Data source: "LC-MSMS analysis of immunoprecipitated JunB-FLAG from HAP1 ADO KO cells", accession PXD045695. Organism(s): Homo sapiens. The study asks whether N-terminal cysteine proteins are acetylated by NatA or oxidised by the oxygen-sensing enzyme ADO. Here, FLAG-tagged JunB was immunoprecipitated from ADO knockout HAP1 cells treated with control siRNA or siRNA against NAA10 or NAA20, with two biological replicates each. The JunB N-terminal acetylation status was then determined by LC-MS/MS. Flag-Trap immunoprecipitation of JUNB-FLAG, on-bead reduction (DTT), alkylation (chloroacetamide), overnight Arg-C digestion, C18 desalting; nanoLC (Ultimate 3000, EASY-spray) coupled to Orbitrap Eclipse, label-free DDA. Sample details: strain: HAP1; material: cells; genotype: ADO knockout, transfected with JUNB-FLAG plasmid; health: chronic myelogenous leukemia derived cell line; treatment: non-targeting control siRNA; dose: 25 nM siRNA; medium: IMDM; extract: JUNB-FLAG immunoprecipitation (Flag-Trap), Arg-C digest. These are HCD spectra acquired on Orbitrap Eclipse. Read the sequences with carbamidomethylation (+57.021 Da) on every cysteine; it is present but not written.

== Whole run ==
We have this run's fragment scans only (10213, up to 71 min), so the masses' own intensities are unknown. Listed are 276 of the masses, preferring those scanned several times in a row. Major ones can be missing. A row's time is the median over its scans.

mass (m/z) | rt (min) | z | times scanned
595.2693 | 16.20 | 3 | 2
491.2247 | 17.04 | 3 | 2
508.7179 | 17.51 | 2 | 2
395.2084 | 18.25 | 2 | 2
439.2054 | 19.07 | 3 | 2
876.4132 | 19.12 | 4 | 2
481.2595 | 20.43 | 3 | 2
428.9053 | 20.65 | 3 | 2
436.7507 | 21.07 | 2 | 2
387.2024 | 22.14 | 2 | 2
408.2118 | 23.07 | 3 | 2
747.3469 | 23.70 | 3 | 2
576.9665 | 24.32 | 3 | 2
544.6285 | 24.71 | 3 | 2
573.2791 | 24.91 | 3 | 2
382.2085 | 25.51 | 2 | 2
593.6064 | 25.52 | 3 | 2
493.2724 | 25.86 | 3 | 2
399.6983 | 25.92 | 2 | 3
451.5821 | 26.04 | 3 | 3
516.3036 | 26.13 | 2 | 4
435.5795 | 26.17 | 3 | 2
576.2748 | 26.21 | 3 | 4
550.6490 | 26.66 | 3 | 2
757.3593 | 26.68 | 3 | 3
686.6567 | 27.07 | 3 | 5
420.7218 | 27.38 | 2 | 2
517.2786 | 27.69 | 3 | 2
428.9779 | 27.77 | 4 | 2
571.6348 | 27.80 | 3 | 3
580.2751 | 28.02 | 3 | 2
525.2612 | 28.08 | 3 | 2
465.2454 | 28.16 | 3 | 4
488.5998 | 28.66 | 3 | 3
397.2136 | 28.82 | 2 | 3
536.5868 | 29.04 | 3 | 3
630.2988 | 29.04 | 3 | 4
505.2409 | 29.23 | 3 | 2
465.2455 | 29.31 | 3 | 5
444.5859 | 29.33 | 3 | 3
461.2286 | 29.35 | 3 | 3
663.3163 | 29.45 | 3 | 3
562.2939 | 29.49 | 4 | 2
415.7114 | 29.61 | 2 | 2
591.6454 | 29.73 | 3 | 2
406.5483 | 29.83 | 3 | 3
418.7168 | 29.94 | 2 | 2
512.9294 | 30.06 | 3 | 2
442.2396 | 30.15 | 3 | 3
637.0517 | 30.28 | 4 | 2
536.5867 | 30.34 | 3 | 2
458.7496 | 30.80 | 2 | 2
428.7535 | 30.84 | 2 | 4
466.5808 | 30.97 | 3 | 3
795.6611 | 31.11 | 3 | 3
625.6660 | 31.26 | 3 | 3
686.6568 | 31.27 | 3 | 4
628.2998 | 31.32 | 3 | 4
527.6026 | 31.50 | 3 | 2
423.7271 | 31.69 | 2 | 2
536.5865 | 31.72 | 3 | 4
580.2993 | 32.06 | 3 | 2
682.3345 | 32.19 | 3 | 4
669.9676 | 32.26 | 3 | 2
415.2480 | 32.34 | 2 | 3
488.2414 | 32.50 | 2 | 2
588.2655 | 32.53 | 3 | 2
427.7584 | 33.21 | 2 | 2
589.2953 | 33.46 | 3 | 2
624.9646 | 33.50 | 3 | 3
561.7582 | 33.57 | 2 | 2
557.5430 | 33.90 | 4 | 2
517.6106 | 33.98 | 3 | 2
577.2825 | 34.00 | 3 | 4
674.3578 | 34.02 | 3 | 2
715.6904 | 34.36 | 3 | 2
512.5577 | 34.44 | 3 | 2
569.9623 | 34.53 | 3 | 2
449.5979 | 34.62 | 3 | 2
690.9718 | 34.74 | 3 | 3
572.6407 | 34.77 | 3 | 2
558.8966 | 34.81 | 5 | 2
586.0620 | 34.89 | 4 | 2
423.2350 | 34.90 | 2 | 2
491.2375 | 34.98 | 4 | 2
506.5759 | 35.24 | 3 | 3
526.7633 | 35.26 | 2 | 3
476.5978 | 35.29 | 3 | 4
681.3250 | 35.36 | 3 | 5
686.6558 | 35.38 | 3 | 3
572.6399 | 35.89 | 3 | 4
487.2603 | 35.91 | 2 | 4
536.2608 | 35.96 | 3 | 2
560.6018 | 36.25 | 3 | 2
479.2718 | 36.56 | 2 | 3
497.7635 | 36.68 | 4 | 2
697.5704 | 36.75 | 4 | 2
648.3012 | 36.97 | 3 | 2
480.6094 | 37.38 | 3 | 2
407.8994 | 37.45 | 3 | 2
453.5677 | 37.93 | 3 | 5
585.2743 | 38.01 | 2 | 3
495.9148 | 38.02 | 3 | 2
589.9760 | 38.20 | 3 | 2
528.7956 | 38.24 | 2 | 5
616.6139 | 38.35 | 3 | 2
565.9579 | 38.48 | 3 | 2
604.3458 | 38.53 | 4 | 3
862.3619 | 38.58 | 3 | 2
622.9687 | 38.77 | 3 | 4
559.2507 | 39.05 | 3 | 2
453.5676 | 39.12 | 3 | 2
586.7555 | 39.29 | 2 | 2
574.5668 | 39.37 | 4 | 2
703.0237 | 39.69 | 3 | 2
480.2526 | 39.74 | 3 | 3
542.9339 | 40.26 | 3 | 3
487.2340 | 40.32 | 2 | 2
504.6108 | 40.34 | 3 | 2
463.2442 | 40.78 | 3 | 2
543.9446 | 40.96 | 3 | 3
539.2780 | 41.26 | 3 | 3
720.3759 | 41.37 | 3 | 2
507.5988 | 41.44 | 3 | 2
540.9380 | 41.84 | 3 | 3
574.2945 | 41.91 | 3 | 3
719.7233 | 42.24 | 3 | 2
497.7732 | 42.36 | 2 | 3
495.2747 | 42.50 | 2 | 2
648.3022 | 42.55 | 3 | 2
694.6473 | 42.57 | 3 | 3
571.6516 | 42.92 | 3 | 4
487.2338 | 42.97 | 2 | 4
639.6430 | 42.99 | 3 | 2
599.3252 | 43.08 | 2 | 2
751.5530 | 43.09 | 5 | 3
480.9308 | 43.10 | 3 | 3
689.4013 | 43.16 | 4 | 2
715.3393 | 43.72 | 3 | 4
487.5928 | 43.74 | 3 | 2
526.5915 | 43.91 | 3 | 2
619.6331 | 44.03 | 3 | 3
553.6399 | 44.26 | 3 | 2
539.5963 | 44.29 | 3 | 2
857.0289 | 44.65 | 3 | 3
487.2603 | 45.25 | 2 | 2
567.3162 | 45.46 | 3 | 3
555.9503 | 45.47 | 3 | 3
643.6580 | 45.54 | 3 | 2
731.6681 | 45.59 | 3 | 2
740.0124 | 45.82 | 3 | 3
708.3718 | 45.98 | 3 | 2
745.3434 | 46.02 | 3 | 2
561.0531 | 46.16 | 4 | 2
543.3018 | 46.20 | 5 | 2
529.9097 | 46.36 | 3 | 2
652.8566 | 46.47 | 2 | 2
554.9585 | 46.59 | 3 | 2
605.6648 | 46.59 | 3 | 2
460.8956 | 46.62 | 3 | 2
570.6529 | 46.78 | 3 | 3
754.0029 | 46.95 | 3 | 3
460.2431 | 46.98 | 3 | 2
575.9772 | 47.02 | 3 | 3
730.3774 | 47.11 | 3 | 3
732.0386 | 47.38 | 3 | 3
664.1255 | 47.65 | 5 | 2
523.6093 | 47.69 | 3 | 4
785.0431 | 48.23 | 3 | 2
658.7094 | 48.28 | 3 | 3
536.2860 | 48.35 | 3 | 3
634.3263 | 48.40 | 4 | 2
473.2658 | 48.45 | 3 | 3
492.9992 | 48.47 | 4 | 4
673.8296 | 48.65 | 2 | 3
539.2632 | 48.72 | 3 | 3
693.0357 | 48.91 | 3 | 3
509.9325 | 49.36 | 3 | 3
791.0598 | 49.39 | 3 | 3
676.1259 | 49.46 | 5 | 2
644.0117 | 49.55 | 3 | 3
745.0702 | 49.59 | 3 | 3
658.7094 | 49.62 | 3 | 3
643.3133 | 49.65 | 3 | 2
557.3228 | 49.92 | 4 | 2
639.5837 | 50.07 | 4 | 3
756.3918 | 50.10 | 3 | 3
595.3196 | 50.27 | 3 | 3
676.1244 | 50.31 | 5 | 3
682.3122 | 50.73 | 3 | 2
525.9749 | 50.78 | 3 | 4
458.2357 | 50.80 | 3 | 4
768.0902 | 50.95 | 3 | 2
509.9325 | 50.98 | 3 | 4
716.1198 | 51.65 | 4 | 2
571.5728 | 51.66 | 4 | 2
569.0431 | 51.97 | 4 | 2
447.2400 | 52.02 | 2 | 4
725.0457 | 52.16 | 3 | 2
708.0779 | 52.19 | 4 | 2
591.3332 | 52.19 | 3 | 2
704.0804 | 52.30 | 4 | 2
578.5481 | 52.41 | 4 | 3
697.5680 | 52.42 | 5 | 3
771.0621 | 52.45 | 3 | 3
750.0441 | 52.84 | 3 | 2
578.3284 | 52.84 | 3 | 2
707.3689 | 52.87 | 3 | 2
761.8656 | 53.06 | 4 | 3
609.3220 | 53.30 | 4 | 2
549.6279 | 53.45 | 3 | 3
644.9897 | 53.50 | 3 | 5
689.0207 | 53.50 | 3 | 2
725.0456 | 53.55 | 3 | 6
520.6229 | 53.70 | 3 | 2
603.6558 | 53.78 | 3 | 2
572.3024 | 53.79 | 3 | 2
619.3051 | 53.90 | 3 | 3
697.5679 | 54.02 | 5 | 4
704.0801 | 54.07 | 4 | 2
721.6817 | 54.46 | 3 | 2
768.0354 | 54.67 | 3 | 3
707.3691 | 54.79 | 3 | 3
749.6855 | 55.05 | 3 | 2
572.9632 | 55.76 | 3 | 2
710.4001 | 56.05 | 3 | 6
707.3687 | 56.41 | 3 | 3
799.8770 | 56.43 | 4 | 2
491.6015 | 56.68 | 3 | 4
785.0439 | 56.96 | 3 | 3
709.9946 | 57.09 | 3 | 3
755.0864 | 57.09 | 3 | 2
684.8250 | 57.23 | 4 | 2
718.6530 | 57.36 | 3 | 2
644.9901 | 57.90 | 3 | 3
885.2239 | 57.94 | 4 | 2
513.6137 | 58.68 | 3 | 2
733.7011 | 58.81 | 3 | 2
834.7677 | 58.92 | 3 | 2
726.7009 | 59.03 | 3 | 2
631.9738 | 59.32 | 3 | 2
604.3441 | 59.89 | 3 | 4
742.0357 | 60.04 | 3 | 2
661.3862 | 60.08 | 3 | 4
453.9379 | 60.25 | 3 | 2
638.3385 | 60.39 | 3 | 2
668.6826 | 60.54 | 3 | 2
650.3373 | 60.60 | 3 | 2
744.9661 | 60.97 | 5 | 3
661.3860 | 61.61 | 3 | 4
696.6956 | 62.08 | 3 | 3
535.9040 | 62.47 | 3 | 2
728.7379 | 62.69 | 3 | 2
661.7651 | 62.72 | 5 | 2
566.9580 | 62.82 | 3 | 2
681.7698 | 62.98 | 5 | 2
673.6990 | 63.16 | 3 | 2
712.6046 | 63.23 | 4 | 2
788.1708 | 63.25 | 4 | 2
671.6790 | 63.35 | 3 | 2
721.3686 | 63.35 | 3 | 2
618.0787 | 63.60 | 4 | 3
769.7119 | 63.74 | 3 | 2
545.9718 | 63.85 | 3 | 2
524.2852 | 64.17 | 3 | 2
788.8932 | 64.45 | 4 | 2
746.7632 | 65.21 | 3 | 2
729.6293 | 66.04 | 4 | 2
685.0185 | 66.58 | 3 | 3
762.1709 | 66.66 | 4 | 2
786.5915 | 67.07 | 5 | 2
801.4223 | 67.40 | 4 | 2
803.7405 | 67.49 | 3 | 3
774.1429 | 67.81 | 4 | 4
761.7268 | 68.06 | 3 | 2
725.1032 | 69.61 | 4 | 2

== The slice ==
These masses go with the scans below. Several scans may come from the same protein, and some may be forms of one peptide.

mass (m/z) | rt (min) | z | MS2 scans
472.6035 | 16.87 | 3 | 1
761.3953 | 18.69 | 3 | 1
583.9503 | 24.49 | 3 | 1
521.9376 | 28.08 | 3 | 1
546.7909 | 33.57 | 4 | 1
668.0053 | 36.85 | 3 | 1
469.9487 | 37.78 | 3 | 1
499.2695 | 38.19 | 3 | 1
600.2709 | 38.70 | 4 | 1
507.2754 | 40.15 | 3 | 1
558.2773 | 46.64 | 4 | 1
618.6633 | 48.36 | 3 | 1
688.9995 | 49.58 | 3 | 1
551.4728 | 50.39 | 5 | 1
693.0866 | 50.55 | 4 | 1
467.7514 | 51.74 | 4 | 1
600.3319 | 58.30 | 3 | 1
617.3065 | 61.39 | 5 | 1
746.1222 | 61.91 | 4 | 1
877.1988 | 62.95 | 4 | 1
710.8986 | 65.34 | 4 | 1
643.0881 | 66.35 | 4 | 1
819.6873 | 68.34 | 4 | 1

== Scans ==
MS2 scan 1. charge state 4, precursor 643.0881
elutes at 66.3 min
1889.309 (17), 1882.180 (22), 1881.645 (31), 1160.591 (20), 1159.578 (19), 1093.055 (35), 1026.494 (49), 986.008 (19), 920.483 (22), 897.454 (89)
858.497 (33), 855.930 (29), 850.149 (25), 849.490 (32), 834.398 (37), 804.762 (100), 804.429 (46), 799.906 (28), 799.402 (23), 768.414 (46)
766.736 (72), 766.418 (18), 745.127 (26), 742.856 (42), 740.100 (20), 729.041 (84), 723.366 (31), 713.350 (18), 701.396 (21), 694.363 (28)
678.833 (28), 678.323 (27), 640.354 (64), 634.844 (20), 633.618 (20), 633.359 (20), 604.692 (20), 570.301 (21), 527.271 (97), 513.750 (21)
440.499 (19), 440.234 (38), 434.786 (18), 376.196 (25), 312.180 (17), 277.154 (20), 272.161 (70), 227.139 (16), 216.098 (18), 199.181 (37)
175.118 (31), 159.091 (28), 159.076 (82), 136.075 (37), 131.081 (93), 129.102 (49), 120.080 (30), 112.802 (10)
Top candidate: SALLSQMKILESELEEQLSQHR
Confidence: secure, 99%
Could also be: none found
Source protein: Pericentrin (PCNT, O95613)
Assignments: a2 = 131.081, b2 = 159.076, y1 = 175.118, int SQ = 216.098, b3 = 272.161, y2 = 312.180, y6-NH3++ = 376.196, y3 = 440.234, y8++ = 513.750, y4 = 527.271, y9++ = 570.301, y5 = 640.354, y11++ = 678.323, y18+++ = 729.041, y12++ = 742.856, y19+++ = 766.736, y6 = 768.414, y13++ = 799.402, y13++ isotope = 799.906, y20+++ = 804.429, y20+++ isotope = 804.762, y14++ = 855.930, y7 = 897.454, y8 = 1026.494, y18++ = 1093.055

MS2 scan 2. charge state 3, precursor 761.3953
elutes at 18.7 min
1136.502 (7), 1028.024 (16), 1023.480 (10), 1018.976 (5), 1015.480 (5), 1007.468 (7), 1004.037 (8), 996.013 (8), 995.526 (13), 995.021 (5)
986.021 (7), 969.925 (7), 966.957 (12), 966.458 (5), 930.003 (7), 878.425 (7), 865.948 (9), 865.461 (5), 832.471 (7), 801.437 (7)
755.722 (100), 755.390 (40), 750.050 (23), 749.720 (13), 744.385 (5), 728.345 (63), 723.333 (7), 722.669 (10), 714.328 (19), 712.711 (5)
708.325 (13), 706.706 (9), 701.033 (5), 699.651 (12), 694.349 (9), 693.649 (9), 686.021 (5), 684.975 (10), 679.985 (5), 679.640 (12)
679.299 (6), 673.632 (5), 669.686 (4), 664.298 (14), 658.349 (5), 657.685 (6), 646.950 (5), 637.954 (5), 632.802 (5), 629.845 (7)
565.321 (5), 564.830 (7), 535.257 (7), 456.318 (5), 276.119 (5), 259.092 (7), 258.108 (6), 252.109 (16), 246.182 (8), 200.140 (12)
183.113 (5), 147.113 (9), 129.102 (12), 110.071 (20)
Top candidate: unidentified

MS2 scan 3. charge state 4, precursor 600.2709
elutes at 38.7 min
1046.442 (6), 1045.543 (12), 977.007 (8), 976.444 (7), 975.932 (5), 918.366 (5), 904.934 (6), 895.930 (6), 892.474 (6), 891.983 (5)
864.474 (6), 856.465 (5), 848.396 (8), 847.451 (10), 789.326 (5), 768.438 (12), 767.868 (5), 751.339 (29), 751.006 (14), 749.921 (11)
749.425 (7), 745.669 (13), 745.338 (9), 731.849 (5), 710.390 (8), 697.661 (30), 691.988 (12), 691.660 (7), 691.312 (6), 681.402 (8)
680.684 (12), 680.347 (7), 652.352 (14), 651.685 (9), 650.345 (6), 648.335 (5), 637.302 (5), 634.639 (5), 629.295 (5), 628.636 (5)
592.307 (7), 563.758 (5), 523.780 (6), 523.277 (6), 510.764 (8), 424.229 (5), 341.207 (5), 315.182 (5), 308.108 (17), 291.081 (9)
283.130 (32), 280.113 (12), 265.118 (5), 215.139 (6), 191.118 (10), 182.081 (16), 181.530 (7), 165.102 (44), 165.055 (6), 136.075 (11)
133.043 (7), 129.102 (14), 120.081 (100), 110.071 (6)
Top candidate: FCGDQEKACEQPTHWKITY
Confidence: secure, 99%
Could also be: none found
Source protein: GDP-fucose protein O-fucosyltransferase 2 (POFUT2, Q9Y2G5)
Assignments: imm(H) = 110.071, imm(F) = 120.081, imm(C(cam)) = 133.043, imm(Y) = 136.075, y1 = 182.081, int IT = 215.139, y2-H2O = 265.118, a2 = 280.113, y2 = 283.130, b2 = 308.108, int WK = 315.182, y6++ = 424.229, y8++ = 523.277, y8++ isotope = 523.780, int PTHWK = 650.345, y17+++ = 697.661, y5 = 710.390, y11++ = 731.849, y18+++ = 751.006, y18+++ isotope = 751.339, y6 = 847.451, y14++ = 895.930, y8 = 1045.543

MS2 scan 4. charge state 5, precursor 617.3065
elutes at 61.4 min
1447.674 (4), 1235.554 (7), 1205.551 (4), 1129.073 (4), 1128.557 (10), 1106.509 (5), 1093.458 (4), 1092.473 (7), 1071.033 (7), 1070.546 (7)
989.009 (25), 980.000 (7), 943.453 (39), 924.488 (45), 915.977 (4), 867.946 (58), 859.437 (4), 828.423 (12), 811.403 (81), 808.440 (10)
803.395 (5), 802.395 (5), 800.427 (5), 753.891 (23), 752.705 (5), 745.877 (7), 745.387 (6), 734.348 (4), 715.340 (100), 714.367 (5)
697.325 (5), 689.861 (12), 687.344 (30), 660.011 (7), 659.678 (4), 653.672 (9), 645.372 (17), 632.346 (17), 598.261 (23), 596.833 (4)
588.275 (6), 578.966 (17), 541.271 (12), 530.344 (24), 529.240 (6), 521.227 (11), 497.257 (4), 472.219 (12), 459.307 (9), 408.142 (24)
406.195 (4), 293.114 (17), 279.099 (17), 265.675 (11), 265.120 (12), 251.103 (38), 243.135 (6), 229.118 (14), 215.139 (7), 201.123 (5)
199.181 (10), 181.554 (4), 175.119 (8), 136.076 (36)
Top candidate: RAEDGSVIDYELIDQDARDLYDAGVKR
Confidence: secure, 99%
Could also be: none found
Source protein: Annexin A2 (ANXA2, P07355)
Assignments: imm(Y) = 136.076, y1 = 175.119, int ID-CO = 201.123, int EL-CO = 215.139, int ID = 229.118, int EL = 243.135, int DY-CO = 251.103, b5++ = 265.120, y5++ = 265.675, int DY = 279.099, int YE = 293.114, int DYE = 408.142, y4 = 459.307, b4 = 472.219, int IDYE = 521.227, b5 = 529.240, y5 = 530.344, y14+++ = 541.271, y15+++ = 578.966, y10++ = 596.833, b6-H2O = 598.261, y11++ = 632.346, y6 = 645.372, y17+++ = 659.678, y17+++ isotope = 660.011, a7 = 687.344, y12++ = 689.861, b7-H2O = 697.325, b7 = 715.340, y13++ = 753.891, a8 = 800.427, y14-H2O++ = 802.395, y7 = 808.440, y14++ = 811.403, b8 = 828.423, y15-NH3++ = 859.437, y15++ = 867.946, y16-NH3++ = 915.977, y16++ = 924.488, b9 = 943.453, y17-H2O++ = 980.000, y17++ = 989.009, y18++ = 1070.546, b10 = 1106.509, b11 = 1235.554

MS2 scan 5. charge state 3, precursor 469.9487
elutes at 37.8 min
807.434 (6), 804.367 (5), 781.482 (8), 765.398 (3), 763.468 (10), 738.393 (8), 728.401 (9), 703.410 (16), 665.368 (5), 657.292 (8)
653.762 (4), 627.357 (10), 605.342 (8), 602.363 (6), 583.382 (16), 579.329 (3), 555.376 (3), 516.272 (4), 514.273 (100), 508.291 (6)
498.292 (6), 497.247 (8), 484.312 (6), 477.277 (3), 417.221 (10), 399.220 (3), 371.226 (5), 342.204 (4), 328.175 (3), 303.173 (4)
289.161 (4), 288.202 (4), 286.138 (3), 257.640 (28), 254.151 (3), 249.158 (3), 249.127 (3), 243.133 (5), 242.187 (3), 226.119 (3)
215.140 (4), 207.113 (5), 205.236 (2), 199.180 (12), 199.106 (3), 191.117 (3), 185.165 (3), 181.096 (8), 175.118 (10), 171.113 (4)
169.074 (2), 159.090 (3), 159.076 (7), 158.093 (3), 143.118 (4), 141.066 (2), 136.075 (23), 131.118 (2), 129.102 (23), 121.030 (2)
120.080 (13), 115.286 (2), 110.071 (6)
Top candidate: LKELVPTLPQNR
Confidence: secure, 99%
Could also be: none found
Source protein: DNA-binding protein inhibitor ID-1 (ID1, P41134)
Assignments: y1-NH3 = 158.093, int PT-CO = 171.113, y1 = 175.118, int PT-H2O = 181.096, int PT = 199.106, int TL = 215.140, int PQ = 226.119, b2 = 242.187, int EL = 243.133, y4-NH3++ = 249.127, y4++ = 257.640, y2 = 289.161, int ELV = 342.204, b3 = 371.226, y3 = 417.221, b4 = 484.312, y4-NH3 = 497.247, y4 = 514.273, b5 = 583.382, y5 = 627.357, y6 = 728.401, b7-H2O = 763.468, b7 = 781.482

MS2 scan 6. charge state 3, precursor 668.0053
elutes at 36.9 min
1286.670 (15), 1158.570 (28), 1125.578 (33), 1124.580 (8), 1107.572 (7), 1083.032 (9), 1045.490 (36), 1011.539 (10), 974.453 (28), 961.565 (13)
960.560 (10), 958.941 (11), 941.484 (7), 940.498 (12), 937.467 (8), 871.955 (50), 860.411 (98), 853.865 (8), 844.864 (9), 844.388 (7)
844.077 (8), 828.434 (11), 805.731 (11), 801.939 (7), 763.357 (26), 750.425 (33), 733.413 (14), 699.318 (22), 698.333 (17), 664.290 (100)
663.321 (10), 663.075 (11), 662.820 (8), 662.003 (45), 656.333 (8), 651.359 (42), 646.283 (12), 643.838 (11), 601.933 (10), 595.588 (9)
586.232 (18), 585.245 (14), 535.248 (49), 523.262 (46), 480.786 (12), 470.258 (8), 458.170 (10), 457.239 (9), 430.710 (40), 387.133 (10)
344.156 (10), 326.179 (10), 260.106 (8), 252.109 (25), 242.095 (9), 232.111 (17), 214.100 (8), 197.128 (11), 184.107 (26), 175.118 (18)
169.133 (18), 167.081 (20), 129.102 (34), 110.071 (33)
Top candidate: QMSGAQIKIANPVEGSTDR
Confidence: secure, 99%
Could also be: none found
Source protein: Poly(rC)-binding protein 2 (PCBP2, Q15366)
Assignments: int PV-CO = 169.133, y1 = 175.118, int PV = 197.128, a2 = 232.111, b2-H2O = 242.095, b2 = 260.106, int SGAQ = 344.156, b4-NH3 = 387.133, y8++ = 430.710, b5-NH3 = 458.170, b9-H2O++ = 470.258, y5 = 535.248, b6-H2O = 585.245, b6-NH3 = 586.232, y12++ = 643.838, y6-H2O = 646.283, parent-H2O+++ = 662.003, y6 = 664.290, b7-H2O = 698.333, b7-NH3 = 699.318, y7 = 763.357, y16++ = 828.434, y8 = 860.411, y17++ = 871.955, y18++ = 937.467, b9-NH3 = 940.498, y9 = 974.453, y10 = 1045.490, b11-H2O = 1124.580, b11-NH3 = 1125.578, y11 = 1158.570, y12 = 1286.670

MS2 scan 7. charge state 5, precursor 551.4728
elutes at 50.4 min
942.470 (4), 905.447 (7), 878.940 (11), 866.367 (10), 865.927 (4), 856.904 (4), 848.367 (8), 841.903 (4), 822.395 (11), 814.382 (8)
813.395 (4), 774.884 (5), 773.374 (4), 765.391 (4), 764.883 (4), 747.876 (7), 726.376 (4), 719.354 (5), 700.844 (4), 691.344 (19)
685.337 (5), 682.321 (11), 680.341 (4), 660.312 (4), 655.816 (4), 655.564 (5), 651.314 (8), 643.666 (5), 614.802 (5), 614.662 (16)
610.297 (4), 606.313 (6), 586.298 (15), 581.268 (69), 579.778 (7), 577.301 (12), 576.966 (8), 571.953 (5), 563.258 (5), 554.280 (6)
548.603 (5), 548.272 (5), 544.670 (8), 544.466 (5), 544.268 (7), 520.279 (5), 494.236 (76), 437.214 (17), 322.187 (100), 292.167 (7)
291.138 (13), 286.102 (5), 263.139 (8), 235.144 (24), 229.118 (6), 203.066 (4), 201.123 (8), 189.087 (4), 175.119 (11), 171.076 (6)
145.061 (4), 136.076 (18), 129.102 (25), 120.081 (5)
Top candidate: VYKEMYKTDLEKDIISDTSGDFR
Confidence: secure, 99%
Could also be: none found
Source protein: Annexin A2 (ANXA2, P07355) (or a close relative)
Assignments: imm(F) = 120.081, imm(Y) = 136.076, int SG = 145.061, int TS-H2O = 171.076, y1 = 175.119, int TS = 189.087, int IS = 201.123, int SD = 203.066, int DL = 229.118, a2 = 235.144, b2 = 263.139, y5++ = 291.138, int YK = 292.167, y2 = 322.187, y3 = 437.214, y4 = 494.236, b4 = 520.279, b13+++ = 548.603, y5-H2O = 563.258, b9++ = 579.778, y5 = 581.268, b14+++ = 586.298, b5 = 651.314, y6 = 682.321, b17+++ = 691.344, b11++ = 700.844, b12++ = 764.883, b12++ isotope = 765.391, b13-H2O++ = 813.395, b6 = 814.382, b13++ = 822.395, y8-H2O = 866.367, b14++ = 878.940, b7 = 942.470

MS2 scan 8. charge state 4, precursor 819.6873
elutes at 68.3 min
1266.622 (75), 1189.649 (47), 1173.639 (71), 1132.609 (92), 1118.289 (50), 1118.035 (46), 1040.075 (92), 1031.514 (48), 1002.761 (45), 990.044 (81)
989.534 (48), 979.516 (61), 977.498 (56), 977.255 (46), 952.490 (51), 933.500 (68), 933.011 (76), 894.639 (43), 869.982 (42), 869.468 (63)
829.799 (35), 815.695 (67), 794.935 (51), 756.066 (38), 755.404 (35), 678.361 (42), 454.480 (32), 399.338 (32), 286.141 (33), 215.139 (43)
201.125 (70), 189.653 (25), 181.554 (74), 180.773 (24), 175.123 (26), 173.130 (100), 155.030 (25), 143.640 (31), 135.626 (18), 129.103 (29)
Top candidate: TPAAETLSQLGQTLQSLKTRLENLEQYSR
Confidence: uncertain, 60%
Could also be: other - uncertain, 40%
Source protein: Neuronal pentraxin-1 (NPTX1, Q15818), if the peptide is right
Assignments: y19+++ = 755.404, y15++ = 933.011, y16++ = 989.534, y16++ isotope = 990.044, y17++ = 1040.075, y19++ = 1132.609

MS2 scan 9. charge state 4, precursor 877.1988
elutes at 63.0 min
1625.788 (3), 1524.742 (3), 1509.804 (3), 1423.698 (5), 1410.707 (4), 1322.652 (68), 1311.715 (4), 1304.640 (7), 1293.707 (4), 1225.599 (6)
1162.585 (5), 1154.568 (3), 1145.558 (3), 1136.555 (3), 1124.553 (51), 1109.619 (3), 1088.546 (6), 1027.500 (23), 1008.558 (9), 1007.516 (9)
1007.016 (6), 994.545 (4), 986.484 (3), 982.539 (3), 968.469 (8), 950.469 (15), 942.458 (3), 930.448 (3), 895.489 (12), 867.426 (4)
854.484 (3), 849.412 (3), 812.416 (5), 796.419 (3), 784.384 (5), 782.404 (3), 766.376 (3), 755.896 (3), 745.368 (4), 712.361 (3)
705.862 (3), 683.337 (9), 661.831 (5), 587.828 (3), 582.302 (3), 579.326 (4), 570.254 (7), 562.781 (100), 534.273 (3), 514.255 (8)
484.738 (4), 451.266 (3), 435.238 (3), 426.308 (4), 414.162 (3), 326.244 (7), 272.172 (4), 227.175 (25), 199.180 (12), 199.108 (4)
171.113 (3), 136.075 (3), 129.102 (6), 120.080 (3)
Top candidate: ALKLPSTGEGTQFYLFENVDNAQQFKQLYR
Confidence: probable, 90%
Could also be: none found
Source protein: Heme oxygenase 2 (HMOX2, P30519)
Assignments: imm(F) = 120.080, imm(Y) = 136.075, b4 = 426.308, y3 = 451.266, y4 = 579.326, y11++ = 705.862, y13++ = 812.416, y6 = 854.484, y15++ = 950.469, y7 = 982.539, y16++ = 1007.016, y16++ isotope = 1007.516, y26+++ = 1027.500, y17++ = 1088.546, b21-NH3++ = 1154.568, y11 = 1410.707
Probably mixed in: LIVPNSNGVITTTPTPPGQYFYPR, charge 3, m/z 878.13; its peaks: b2 = 227.175, y2 = 272.172, b3 = 326.244, y3 = 435.238, y4 = 582.302, y5 = 745.368, y7 = 930.448, y9 = 1124.553, y10 = 1225.599, y11 = 1322.652, y12 = 1423.698, y13 = 1524.742, y14 = 1625.788

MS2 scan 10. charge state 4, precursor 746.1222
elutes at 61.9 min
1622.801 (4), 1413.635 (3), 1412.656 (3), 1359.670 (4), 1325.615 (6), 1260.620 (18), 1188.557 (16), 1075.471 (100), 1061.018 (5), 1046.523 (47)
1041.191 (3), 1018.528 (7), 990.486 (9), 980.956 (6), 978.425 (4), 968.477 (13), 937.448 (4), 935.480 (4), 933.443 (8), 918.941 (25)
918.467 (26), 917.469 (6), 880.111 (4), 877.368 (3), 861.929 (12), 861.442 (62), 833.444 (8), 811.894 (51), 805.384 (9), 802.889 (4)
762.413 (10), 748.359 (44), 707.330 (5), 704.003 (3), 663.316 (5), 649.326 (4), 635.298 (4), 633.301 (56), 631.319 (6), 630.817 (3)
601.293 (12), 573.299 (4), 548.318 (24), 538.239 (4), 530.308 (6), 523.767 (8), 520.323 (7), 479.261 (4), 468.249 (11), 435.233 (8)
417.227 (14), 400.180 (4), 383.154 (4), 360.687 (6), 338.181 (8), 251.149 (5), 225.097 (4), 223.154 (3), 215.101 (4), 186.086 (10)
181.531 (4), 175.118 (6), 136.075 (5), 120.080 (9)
Top candidate: unassigned

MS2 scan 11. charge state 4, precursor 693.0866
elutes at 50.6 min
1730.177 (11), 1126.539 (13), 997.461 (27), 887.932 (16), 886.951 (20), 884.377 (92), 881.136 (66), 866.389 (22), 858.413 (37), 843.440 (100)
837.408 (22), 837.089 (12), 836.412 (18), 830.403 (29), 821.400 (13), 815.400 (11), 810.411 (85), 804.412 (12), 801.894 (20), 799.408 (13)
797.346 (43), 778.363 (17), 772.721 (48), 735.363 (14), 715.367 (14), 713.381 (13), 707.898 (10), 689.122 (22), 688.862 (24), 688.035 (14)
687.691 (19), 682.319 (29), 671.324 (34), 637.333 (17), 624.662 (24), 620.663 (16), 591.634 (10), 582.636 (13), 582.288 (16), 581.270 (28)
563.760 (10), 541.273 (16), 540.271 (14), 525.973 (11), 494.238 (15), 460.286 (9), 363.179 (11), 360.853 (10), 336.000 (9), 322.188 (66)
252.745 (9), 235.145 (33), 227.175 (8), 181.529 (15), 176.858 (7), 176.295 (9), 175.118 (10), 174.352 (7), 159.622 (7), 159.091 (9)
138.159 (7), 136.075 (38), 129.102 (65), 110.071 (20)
Against scan 7, this peptide measures about 15.99 Da heavier. The peaks in common include scan 7's y1, y2, y4, y5 and y6. Moved by the same mass, divided by the ion's charge: scan 7's b13++ to 830.403, b14++ to 886.951, b14+++ to 591.634.
Top candidate: VYKEM[Oxidation]YKTDLEKDIISDTSGDFR
Confidence: secure, 99%
Could also be: none found
Source protein: Annexin A2 (ANXA2, P07355) (or a close relative)
Assignments: imm(Y) = 136.075, y1 = 175.118, a2 = 235.145, y2 = 322.188, y4 = 494.238, y5 = 581.270, b14+++ = 591.634, y6 = 682.319, y7 = 797.346, b13-H2O++ = 821.400, b13++ = 830.403, y21+++ = 836.412, y8 = 884.377, b14++ = 886.951, y9 = 997.461

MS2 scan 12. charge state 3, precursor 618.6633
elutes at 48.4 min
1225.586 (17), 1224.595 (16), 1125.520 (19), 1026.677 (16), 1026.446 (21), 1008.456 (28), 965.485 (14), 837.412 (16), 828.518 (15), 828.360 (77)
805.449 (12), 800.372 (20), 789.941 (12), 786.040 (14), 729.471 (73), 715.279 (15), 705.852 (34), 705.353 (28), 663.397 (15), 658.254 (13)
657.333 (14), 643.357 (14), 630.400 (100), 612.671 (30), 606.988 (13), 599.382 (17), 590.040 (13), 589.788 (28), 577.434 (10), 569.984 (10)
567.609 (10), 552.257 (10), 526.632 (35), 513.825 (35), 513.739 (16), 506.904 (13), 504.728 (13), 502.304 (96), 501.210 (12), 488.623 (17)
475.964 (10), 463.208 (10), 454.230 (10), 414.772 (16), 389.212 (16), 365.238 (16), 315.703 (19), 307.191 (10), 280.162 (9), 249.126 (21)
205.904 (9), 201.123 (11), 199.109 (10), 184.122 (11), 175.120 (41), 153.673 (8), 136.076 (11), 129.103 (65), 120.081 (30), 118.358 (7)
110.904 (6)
Top candidate: FEDHEGLPTVVKLVDR
Confidence: secure, 99%
Could also be: none found
Source protein: Cysteine--tRNA ligase, cytoplasmic (CARS1, P49589)
Assignments: imm(F) = 120.081, y1 = 175.120, int PT = 199.109, int TV = 201.123, a2 = 249.126, y5-NH3++ = 307.191, y5++ = 315.703, y6++ = 365.238, y3 = 389.212, y7++ = 414.772, b8++ = 463.208, y4 = 502.304, b9-H2O++ = 504.728, b9++ = 513.739, y9++ = 513.825, y14+++ = 526.632, parent-H2O+++ = 612.671, y5 = 630.400, b5 = 658.254, y12++ = 663.397, b6 = 715.279, y6 = 729.471, b7 = 828.360, y7 = 828.518, b9-H2O = 1008.456, b9 = 1026.446, b10 = 1125.520, b11 = 1224.595

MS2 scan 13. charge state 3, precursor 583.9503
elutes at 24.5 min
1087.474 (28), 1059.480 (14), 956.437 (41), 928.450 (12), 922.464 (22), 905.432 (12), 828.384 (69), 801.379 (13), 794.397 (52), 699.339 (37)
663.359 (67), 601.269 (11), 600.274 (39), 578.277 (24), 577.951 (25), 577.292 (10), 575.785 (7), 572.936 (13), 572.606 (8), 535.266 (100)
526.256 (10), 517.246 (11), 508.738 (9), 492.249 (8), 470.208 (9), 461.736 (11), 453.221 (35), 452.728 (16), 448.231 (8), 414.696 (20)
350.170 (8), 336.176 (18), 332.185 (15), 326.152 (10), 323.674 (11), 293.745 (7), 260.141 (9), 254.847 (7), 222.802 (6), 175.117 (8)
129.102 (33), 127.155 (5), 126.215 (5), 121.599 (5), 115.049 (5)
Top candidate: GQREEVEQMKSCLR
Confidence: secure, 99%
Could also be: none found
Source protein: Hsp70-binding protein 1 (HSPBP1, Q9NZL4)
Assignments: y1 = 175.117, int MK = 260.141, y5-NH3++ = 323.674, y5++ = 332.185, b6++ = 350.170, b7++ = 414.696, y3 = 448.231, y7-H2O++ = 452.728, b4-H2O = 453.221, y7++ = 461.736, b8-NH3++ = 470.208, y4-H2O = 517.246, y8++ = 526.256, y4 = 535.266, y9++ = 575.785, parent-H2O+++ = 577.951, parent-NH3+++ = 578.277, b5 = 600.274, y5 = 663.359, b6 = 699.339, y6 = 794.397, b7 = 828.384, y7-NH3 = 905.432, y7 = 922.464, a8 = 928.450, b8 = 956.437, a9 = 1059.480, b9 = 1087.474

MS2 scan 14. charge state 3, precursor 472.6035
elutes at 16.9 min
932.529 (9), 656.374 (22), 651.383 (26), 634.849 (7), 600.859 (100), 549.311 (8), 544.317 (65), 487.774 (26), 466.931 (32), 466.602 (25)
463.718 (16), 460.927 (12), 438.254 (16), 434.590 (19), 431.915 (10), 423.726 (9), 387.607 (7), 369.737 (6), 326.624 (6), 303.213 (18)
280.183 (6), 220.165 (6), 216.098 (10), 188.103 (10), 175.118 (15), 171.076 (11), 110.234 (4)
Top candidate: NTLLKEREEKR
Confidence: secure, 99%
Could also be: none found
Source protein: Cysteine--tRNA ligase, cytoplasmic (CARS1, P49589)
Assignments: y1 = 175.118, a2 = 188.103, b2 = 216.098, y2 = 303.213, y6++ = 423.726, y10+++ = 434.590, parent-H2O+++ = 466.602, parent-NH3+++ = 466.931, y7++ = 487.774, y8++ = 544.317, y9++ = 600.859, y10++ = 651.383

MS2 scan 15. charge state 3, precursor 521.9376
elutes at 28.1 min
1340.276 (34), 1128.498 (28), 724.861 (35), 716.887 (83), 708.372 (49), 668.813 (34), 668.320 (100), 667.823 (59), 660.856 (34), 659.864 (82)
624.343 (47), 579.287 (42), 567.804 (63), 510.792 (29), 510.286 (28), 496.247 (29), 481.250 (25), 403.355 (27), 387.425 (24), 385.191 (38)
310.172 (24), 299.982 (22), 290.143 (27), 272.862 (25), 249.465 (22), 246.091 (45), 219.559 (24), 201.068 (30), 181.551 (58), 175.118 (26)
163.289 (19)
Top candidate: MNALDLNMKTKER
Confidence: secure, 99%
Could also be: none found
Source protein: Heme oxygenase 2 (HMOX2, P30519)
Assignments: y1 = 175.118, b2 = 246.091, y8++ = 510.286, y8++ isotope = 510.792, y9++ = 567.804, y10++ = 624.343, y11++ = 659.864, y12-NH3++ = 708.372, y12++ = 716.887

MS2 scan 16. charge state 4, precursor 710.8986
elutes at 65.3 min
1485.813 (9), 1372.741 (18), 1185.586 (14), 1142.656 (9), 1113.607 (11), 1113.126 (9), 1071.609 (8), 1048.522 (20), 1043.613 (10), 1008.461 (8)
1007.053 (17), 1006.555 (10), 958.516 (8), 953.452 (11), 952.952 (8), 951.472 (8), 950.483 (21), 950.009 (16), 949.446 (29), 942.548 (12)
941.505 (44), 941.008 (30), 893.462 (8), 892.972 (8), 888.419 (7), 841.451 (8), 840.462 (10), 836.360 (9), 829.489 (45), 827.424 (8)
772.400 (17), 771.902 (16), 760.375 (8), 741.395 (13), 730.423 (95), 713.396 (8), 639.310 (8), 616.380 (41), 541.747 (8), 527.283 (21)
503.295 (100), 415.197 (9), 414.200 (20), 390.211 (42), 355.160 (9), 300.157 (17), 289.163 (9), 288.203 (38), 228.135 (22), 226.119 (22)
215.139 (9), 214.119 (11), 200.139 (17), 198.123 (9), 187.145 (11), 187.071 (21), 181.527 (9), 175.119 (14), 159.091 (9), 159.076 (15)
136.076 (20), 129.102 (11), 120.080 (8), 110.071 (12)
Top candidate: DALNIETAIKTKGVDEVTIVNILTNR
Confidence: secure, 99%
Could also be: none found
Source protein: Annexin A2 (ANXA2, P07355)
Assignments: a2 = 159.076, y1 = 175.119, b2 = 187.071, int TI-CO = 187.145, int LN-CO = 200.139, int VN = 214.119, int TI = 215.139, int LN = 228.135, y2 = 289.163, b3 = 300.157, y3 = 390.211, b4 = 414.200, y4 = 503.295, b5 = 527.283, y5 = 616.380, y6-NH3 = 713.396, y6 = 730.423, y7 = 829.489, b18-H2O++ = 941.008, b9 = 941.505, b18++ = 950.009, b19++ = 1006.555, b19++ isotope = 1007.053, y9 = 1043.613

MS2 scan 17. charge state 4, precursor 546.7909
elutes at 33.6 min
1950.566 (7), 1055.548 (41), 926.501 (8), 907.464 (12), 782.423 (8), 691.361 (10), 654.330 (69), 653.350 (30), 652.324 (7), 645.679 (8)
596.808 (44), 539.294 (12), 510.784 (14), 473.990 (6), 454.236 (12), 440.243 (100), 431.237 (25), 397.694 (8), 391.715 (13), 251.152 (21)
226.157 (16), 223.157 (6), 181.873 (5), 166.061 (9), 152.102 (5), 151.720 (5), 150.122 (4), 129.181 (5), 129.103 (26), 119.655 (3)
Top candidate: IHEEREILGLDPKTTYNR
Confidence: probable, 90%
Could also be: none found
Source protein: GDP-fucose protein O-fucosyltransferase 2 (POFUT2, Q9Y2G5)
Assignments: a2 = 223.157, int PK = 226.157, b2 = 251.152, y6++ = 391.715, b6++ = 397.694, y7-H2O++ = 431.237, y7++ = 440.243, b7++ = 454.236, b8++ = 510.784, b9++ = 539.294, b11++ = 653.350, y5 = 654.330, y6 = 782.423, b7 = 907.464

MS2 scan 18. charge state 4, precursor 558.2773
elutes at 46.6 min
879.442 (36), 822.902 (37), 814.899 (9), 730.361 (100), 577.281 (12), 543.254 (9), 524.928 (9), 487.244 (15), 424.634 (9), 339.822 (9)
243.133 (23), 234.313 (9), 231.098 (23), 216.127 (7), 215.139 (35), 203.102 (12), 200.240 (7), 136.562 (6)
Top candidate: LETELGQPAERWKDTWDR
Confidence: probable, 90%
Could also be: none found
Source protein: Myotubularin-related protein 5 (SBF1, O95248)
Assignments: int ET-CO = 203.102, a2 = 215.139, int ET = 231.098, b2 = 243.133, y11+++ = 487.244, y4 = 577.281, y11++ = 730.361, y13++ = 822.902, y14++ = 879.442

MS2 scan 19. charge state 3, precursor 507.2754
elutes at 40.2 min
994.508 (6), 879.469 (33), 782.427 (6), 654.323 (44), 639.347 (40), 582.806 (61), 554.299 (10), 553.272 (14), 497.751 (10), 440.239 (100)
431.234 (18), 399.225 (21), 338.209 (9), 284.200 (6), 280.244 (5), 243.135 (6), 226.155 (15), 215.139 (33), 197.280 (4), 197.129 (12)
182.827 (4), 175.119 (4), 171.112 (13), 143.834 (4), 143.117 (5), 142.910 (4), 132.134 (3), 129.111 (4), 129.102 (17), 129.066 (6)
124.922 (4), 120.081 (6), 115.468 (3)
Against scan 17, this peptide measures about 664.33 Da lighter. Shared peaks include scan 17's y5, y6 and y7++. Moved by the same mass: that scan's b7 to 243.135 (b2 here).
Top candidate: EILGLDPKTTYNR
Confidence: secure, 99%
Could also be: none found
Source protein: GDP-fucose protein O-fucosyltransferase 2 (POFUT2, Q9Y2G5)
Assignments: int LG-CO = 143.117, int LG = 171.112, y1 = 175.119, a2 = 215.139, int PK = 226.155, b2 = 243.135, int ILG = 284.200, b3-H2O = 338.209, int LGLD = 399.225, y7-H2O++ = 431.234, y7++ = 440.239, y8++ = 497.751, y4 = 553.272, y9++ = 554.299, y10++ = 582.806, y11++ = 639.347, y5 = 654.323, y6 = 782.427, y7 = 879.469, y8 = 994.508

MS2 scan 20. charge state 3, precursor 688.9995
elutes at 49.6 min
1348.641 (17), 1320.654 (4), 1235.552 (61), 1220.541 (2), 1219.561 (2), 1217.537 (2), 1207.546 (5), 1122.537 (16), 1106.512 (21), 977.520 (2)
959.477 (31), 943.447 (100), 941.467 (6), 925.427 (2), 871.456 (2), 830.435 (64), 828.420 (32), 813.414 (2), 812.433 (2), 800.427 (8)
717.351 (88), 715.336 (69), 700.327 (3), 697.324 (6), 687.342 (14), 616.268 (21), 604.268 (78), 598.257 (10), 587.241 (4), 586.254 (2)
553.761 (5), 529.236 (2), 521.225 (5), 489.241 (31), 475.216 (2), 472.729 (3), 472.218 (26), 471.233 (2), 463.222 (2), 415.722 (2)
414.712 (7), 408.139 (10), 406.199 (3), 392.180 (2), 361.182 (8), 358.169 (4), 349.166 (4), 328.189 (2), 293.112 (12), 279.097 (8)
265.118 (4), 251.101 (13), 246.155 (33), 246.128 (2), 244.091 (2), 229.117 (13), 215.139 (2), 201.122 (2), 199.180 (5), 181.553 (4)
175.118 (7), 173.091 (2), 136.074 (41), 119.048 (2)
Against scan 4, this peptide measures about 1017.52 Da lighter. Recurring here: that scan's b4, b5, b7, b8, b9, b10, b11 and y1. Shifted by that mass, divided by the ion's charge: that scan's y16++ to 415.722 (y7++ here).
Top candidate: RAEDGSVIDYELIDQDAR
Confidence: secure, 99%
Could also be: none found
Source protein: Annexin A2 (ANXA2, P07355)
Assignments: imm(Y) = 136.074, y1 = 175.118, int ID-CO = 201.122, int ID = 229.117, int DQ = 244.091, y2 = 246.155, int DY-CO = 251.101, int YE-CO = 265.118, int DY = 279.097, int YE = 293.112, int VID = 328.189, b7-H2O++ = 349.166, b7++ = 358.169, y3 = 361.182, int IDY = 392.180, b8-NH3++ = 406.199, int DYE = 408.139, b8++ = 414.712, y7++ = 415.722, b9-H2O++ = 463.222, y4-H2O = 471.233, b4 = 472.218, y4 = 489.241, int IDYE = 521.225, b5 = 529.236, b10++ = 553.761, y5-H2O = 586.254, y5-NH3 = 587.241, b6-H2O = 598.257, y5 = 604.268, b6 = 616.268, a7 = 687.342, b7-H2O = 697.324, y6-NH3 = 700.327, b7 = 715.336, y6 = 717.351, a8 = 800.427, y7-H2O = 812.433, y7-NH3 = 813.414, b8 = 828.420, y7 = 830.435, b9-H2O = 925.427, y8-H2O = 941.467, b9 = 943.447, y8 = 959.477, b10 = 1106.512, y9 = 1122.537, b11-H2O = 1217.537, y10-H2O = 1219.561, y10-NH3 = 1220.541, b11 = 1235.552, b12 = 1348.641

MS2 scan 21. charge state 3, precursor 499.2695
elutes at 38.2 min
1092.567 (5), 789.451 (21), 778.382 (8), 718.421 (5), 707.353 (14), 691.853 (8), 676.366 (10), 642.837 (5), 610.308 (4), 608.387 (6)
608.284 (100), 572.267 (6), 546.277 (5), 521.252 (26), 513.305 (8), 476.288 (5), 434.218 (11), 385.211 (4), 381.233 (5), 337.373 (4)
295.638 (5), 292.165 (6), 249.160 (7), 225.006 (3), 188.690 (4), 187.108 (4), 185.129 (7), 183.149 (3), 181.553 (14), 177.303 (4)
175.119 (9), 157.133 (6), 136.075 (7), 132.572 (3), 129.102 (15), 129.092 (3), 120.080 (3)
Top candidate: IYKALEAVSSCVR
Confidence: secure, 99%
Could also be: none found
Source protein: Methionine--tRNA ligase, mitochondrial (MARS2, Q96GW9)
Assignments: imm(Y) = 136.075, int AL-CO = 157.133, y1 = 175.119, int AL = 185.129, int VS = 187.108, a2 = 249.160, int YK = 292.165, y5-H2O++ = 295.638, int ALEA = 385.211, y3 = 434.218, b4 = 476.288, y4 = 521.252, y10++ = 546.277, y5 = 608.284, y12++ = 691.853, y6 = 707.353, b6 = 718.421, y7 = 778.382, b7 = 789.451

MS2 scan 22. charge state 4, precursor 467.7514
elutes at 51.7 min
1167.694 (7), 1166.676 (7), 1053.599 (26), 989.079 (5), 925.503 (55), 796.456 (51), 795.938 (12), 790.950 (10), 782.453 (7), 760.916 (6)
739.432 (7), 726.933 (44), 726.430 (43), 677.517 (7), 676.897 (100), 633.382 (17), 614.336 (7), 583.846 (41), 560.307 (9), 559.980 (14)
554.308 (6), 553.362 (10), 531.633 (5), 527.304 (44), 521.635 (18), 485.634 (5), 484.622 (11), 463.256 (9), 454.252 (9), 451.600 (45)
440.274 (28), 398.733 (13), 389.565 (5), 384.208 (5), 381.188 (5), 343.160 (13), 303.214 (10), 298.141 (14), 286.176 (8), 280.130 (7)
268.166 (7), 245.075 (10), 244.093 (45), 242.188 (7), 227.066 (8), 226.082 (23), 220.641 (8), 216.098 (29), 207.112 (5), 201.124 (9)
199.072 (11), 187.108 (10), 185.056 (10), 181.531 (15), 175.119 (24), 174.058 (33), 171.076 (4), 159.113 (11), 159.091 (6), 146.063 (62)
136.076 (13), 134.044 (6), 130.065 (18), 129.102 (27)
Top candidate: [Acetyl]-MNEVSVIKEGWLHKR
Confidence: secure, 99%
Could also be: none found
Source protein: RAC-beta serine/threonine-protein kinase (AKT2, P31751)
Assignments: a1 = 146.063, imm(W) = 159.091, int VS-CO = 159.113, b1 = 174.058, y1 = 175.119, int VS = 187.108, int NE-CO = 216.098, y3++ = 220.641, int NE-H2O = 226.082, int IK = 242.188, int NE = 244.093, int VSV-H2O = 268.166, int VSV = 286.176, y2 = 303.214, int NEV = 343.160, y9+++ = 389.565, y6++ = 398.733, y3 = 440.274, y11+++ = 451.600, y7-H2O++ = 454.252, y7++ = 463.256, y12+++ = 484.622, y8++ = 527.304, y4 = 553.362, y9++ = 583.846, y10++ = 633.382, y11++ = 676.897, y12++ = 726.430, y12++ isotope = 726.933, y5 = 739.432, y13++ = 790.950, y6 = 796.456, y7 = 925.503, y8 = 1053.599, y9 = 1166.676

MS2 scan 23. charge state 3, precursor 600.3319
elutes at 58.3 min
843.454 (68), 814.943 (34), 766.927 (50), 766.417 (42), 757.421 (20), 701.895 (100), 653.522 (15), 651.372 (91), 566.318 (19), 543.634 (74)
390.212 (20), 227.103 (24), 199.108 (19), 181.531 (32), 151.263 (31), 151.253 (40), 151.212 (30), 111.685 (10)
Top candidate: LGPETGLLFPRLDQSR
Confidence: probable, 90%
Could also be: none found
Source protein: Methionine--tRNA ligase, mitochondrial (MARS2, Q96GW9)
Assignments: int PE-CO = 199.108, int PE = 227.103, y3 = 390.212, y14+++ = 543.634, y9++ = 566.318, y11++ = 651.372, y12++ = 701.895, y13++ = 766.417, y14++ = 814.943, y15++ = 843.454

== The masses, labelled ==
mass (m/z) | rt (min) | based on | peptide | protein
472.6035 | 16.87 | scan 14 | NTLLKEREEKR | CARS1
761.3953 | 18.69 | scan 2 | unlabelled | -
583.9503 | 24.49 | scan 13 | GQREEVEQMKSCLR | HSPBP1
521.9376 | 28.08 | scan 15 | MNALDLNMKTKER | HMOX2
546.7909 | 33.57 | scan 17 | IHEEREILGLDPKTTYNR | POFUT2
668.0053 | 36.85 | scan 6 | QMSGAQIKIANPVEGSTDR | PCBP2
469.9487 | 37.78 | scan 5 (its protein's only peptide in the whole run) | LKELVPTLPQNR | ID1 (rests on one peptide)
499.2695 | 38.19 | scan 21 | IYKALEAVSSCVR | MARS2
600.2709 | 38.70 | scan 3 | FCGDQEKACEQPTHWKITY | POFUT2
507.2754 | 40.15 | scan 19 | EILGLDPKTTYNR | POFUT2
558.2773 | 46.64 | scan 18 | LETELGQPAERWKDTWDR | SBF1
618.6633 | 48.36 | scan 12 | FEDHEGLPTVVKLVDR | CARS1
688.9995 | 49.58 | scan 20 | RAEDGSVIDYELIDQDAR | ANXA2
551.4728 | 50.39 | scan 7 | VYKEMYKTDLEKDIISDTSGDFR | ANXA2 (or a close relative)
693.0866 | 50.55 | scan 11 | VYKEM[Oxidation]YKTDLEKDIISDTSGDFR | ANXA2 (or a close relative)
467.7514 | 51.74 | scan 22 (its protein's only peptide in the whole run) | [Acetyl]-MNEVSVIKEGWLHKR | AKT2 (rests on one peptide)
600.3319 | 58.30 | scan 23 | LGPETGLLFPRLDQSR | MARS2
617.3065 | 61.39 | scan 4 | RAEDGSVIDYELIDQDARDLYDAGVKR | ANXA2
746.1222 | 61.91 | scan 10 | unlabelled | -
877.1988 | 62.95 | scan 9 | ALKLPSTGEGTQFYLFENVDNAQQFKQLYR | HMOX2
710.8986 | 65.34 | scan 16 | DALNIETAIKTKGVDEVTIVNILTNR | ANXA2
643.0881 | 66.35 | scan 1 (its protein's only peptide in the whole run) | SALLSQMKILESELEEQLSQHR | PCNT (rests on one peptide)
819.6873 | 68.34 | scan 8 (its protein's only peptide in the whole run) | TPAAETLSQLGQTLQSLKTRLENLEQYSR (uncertain) | NPTX1, if the peptide is right (rests on one peptide)

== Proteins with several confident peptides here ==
- Scans 3, 17 and 19: 3 peptides of GDP-fucose protein O-fucosyltransferase 2 (POFUT2, Q9Y2G5). These scans cover residues 393-429 of its 429 residues.
- Scans 4, 7, 11, 16 and 20: 4 peptides of Annexin A2 (ANXA2, P07355). These scans cover residues 38-63, 146-168 and 179-205 of its 339 residues. 1 of the peptides could also come from a close relative.
- Scans 9 and 15: 2 peptides of Heme oxygenase 2 (HMOX2, P30519). These scans cover residues 174-203 and 206-218 of its 316 residues.
- Scans 12 and 14: 2 peptides of Cysteine--tRNA ligase, cytoplasmic (CARS1, P49589). These scans cover residues 629-655 of its 748 residues.
- Scans 21 and 23: 2 peptides of Methionine--tRNA ligase, mitochondrial (MARS2, Q96GW9). These scans cover residues 469-481 and 569-584 of its 593 residues.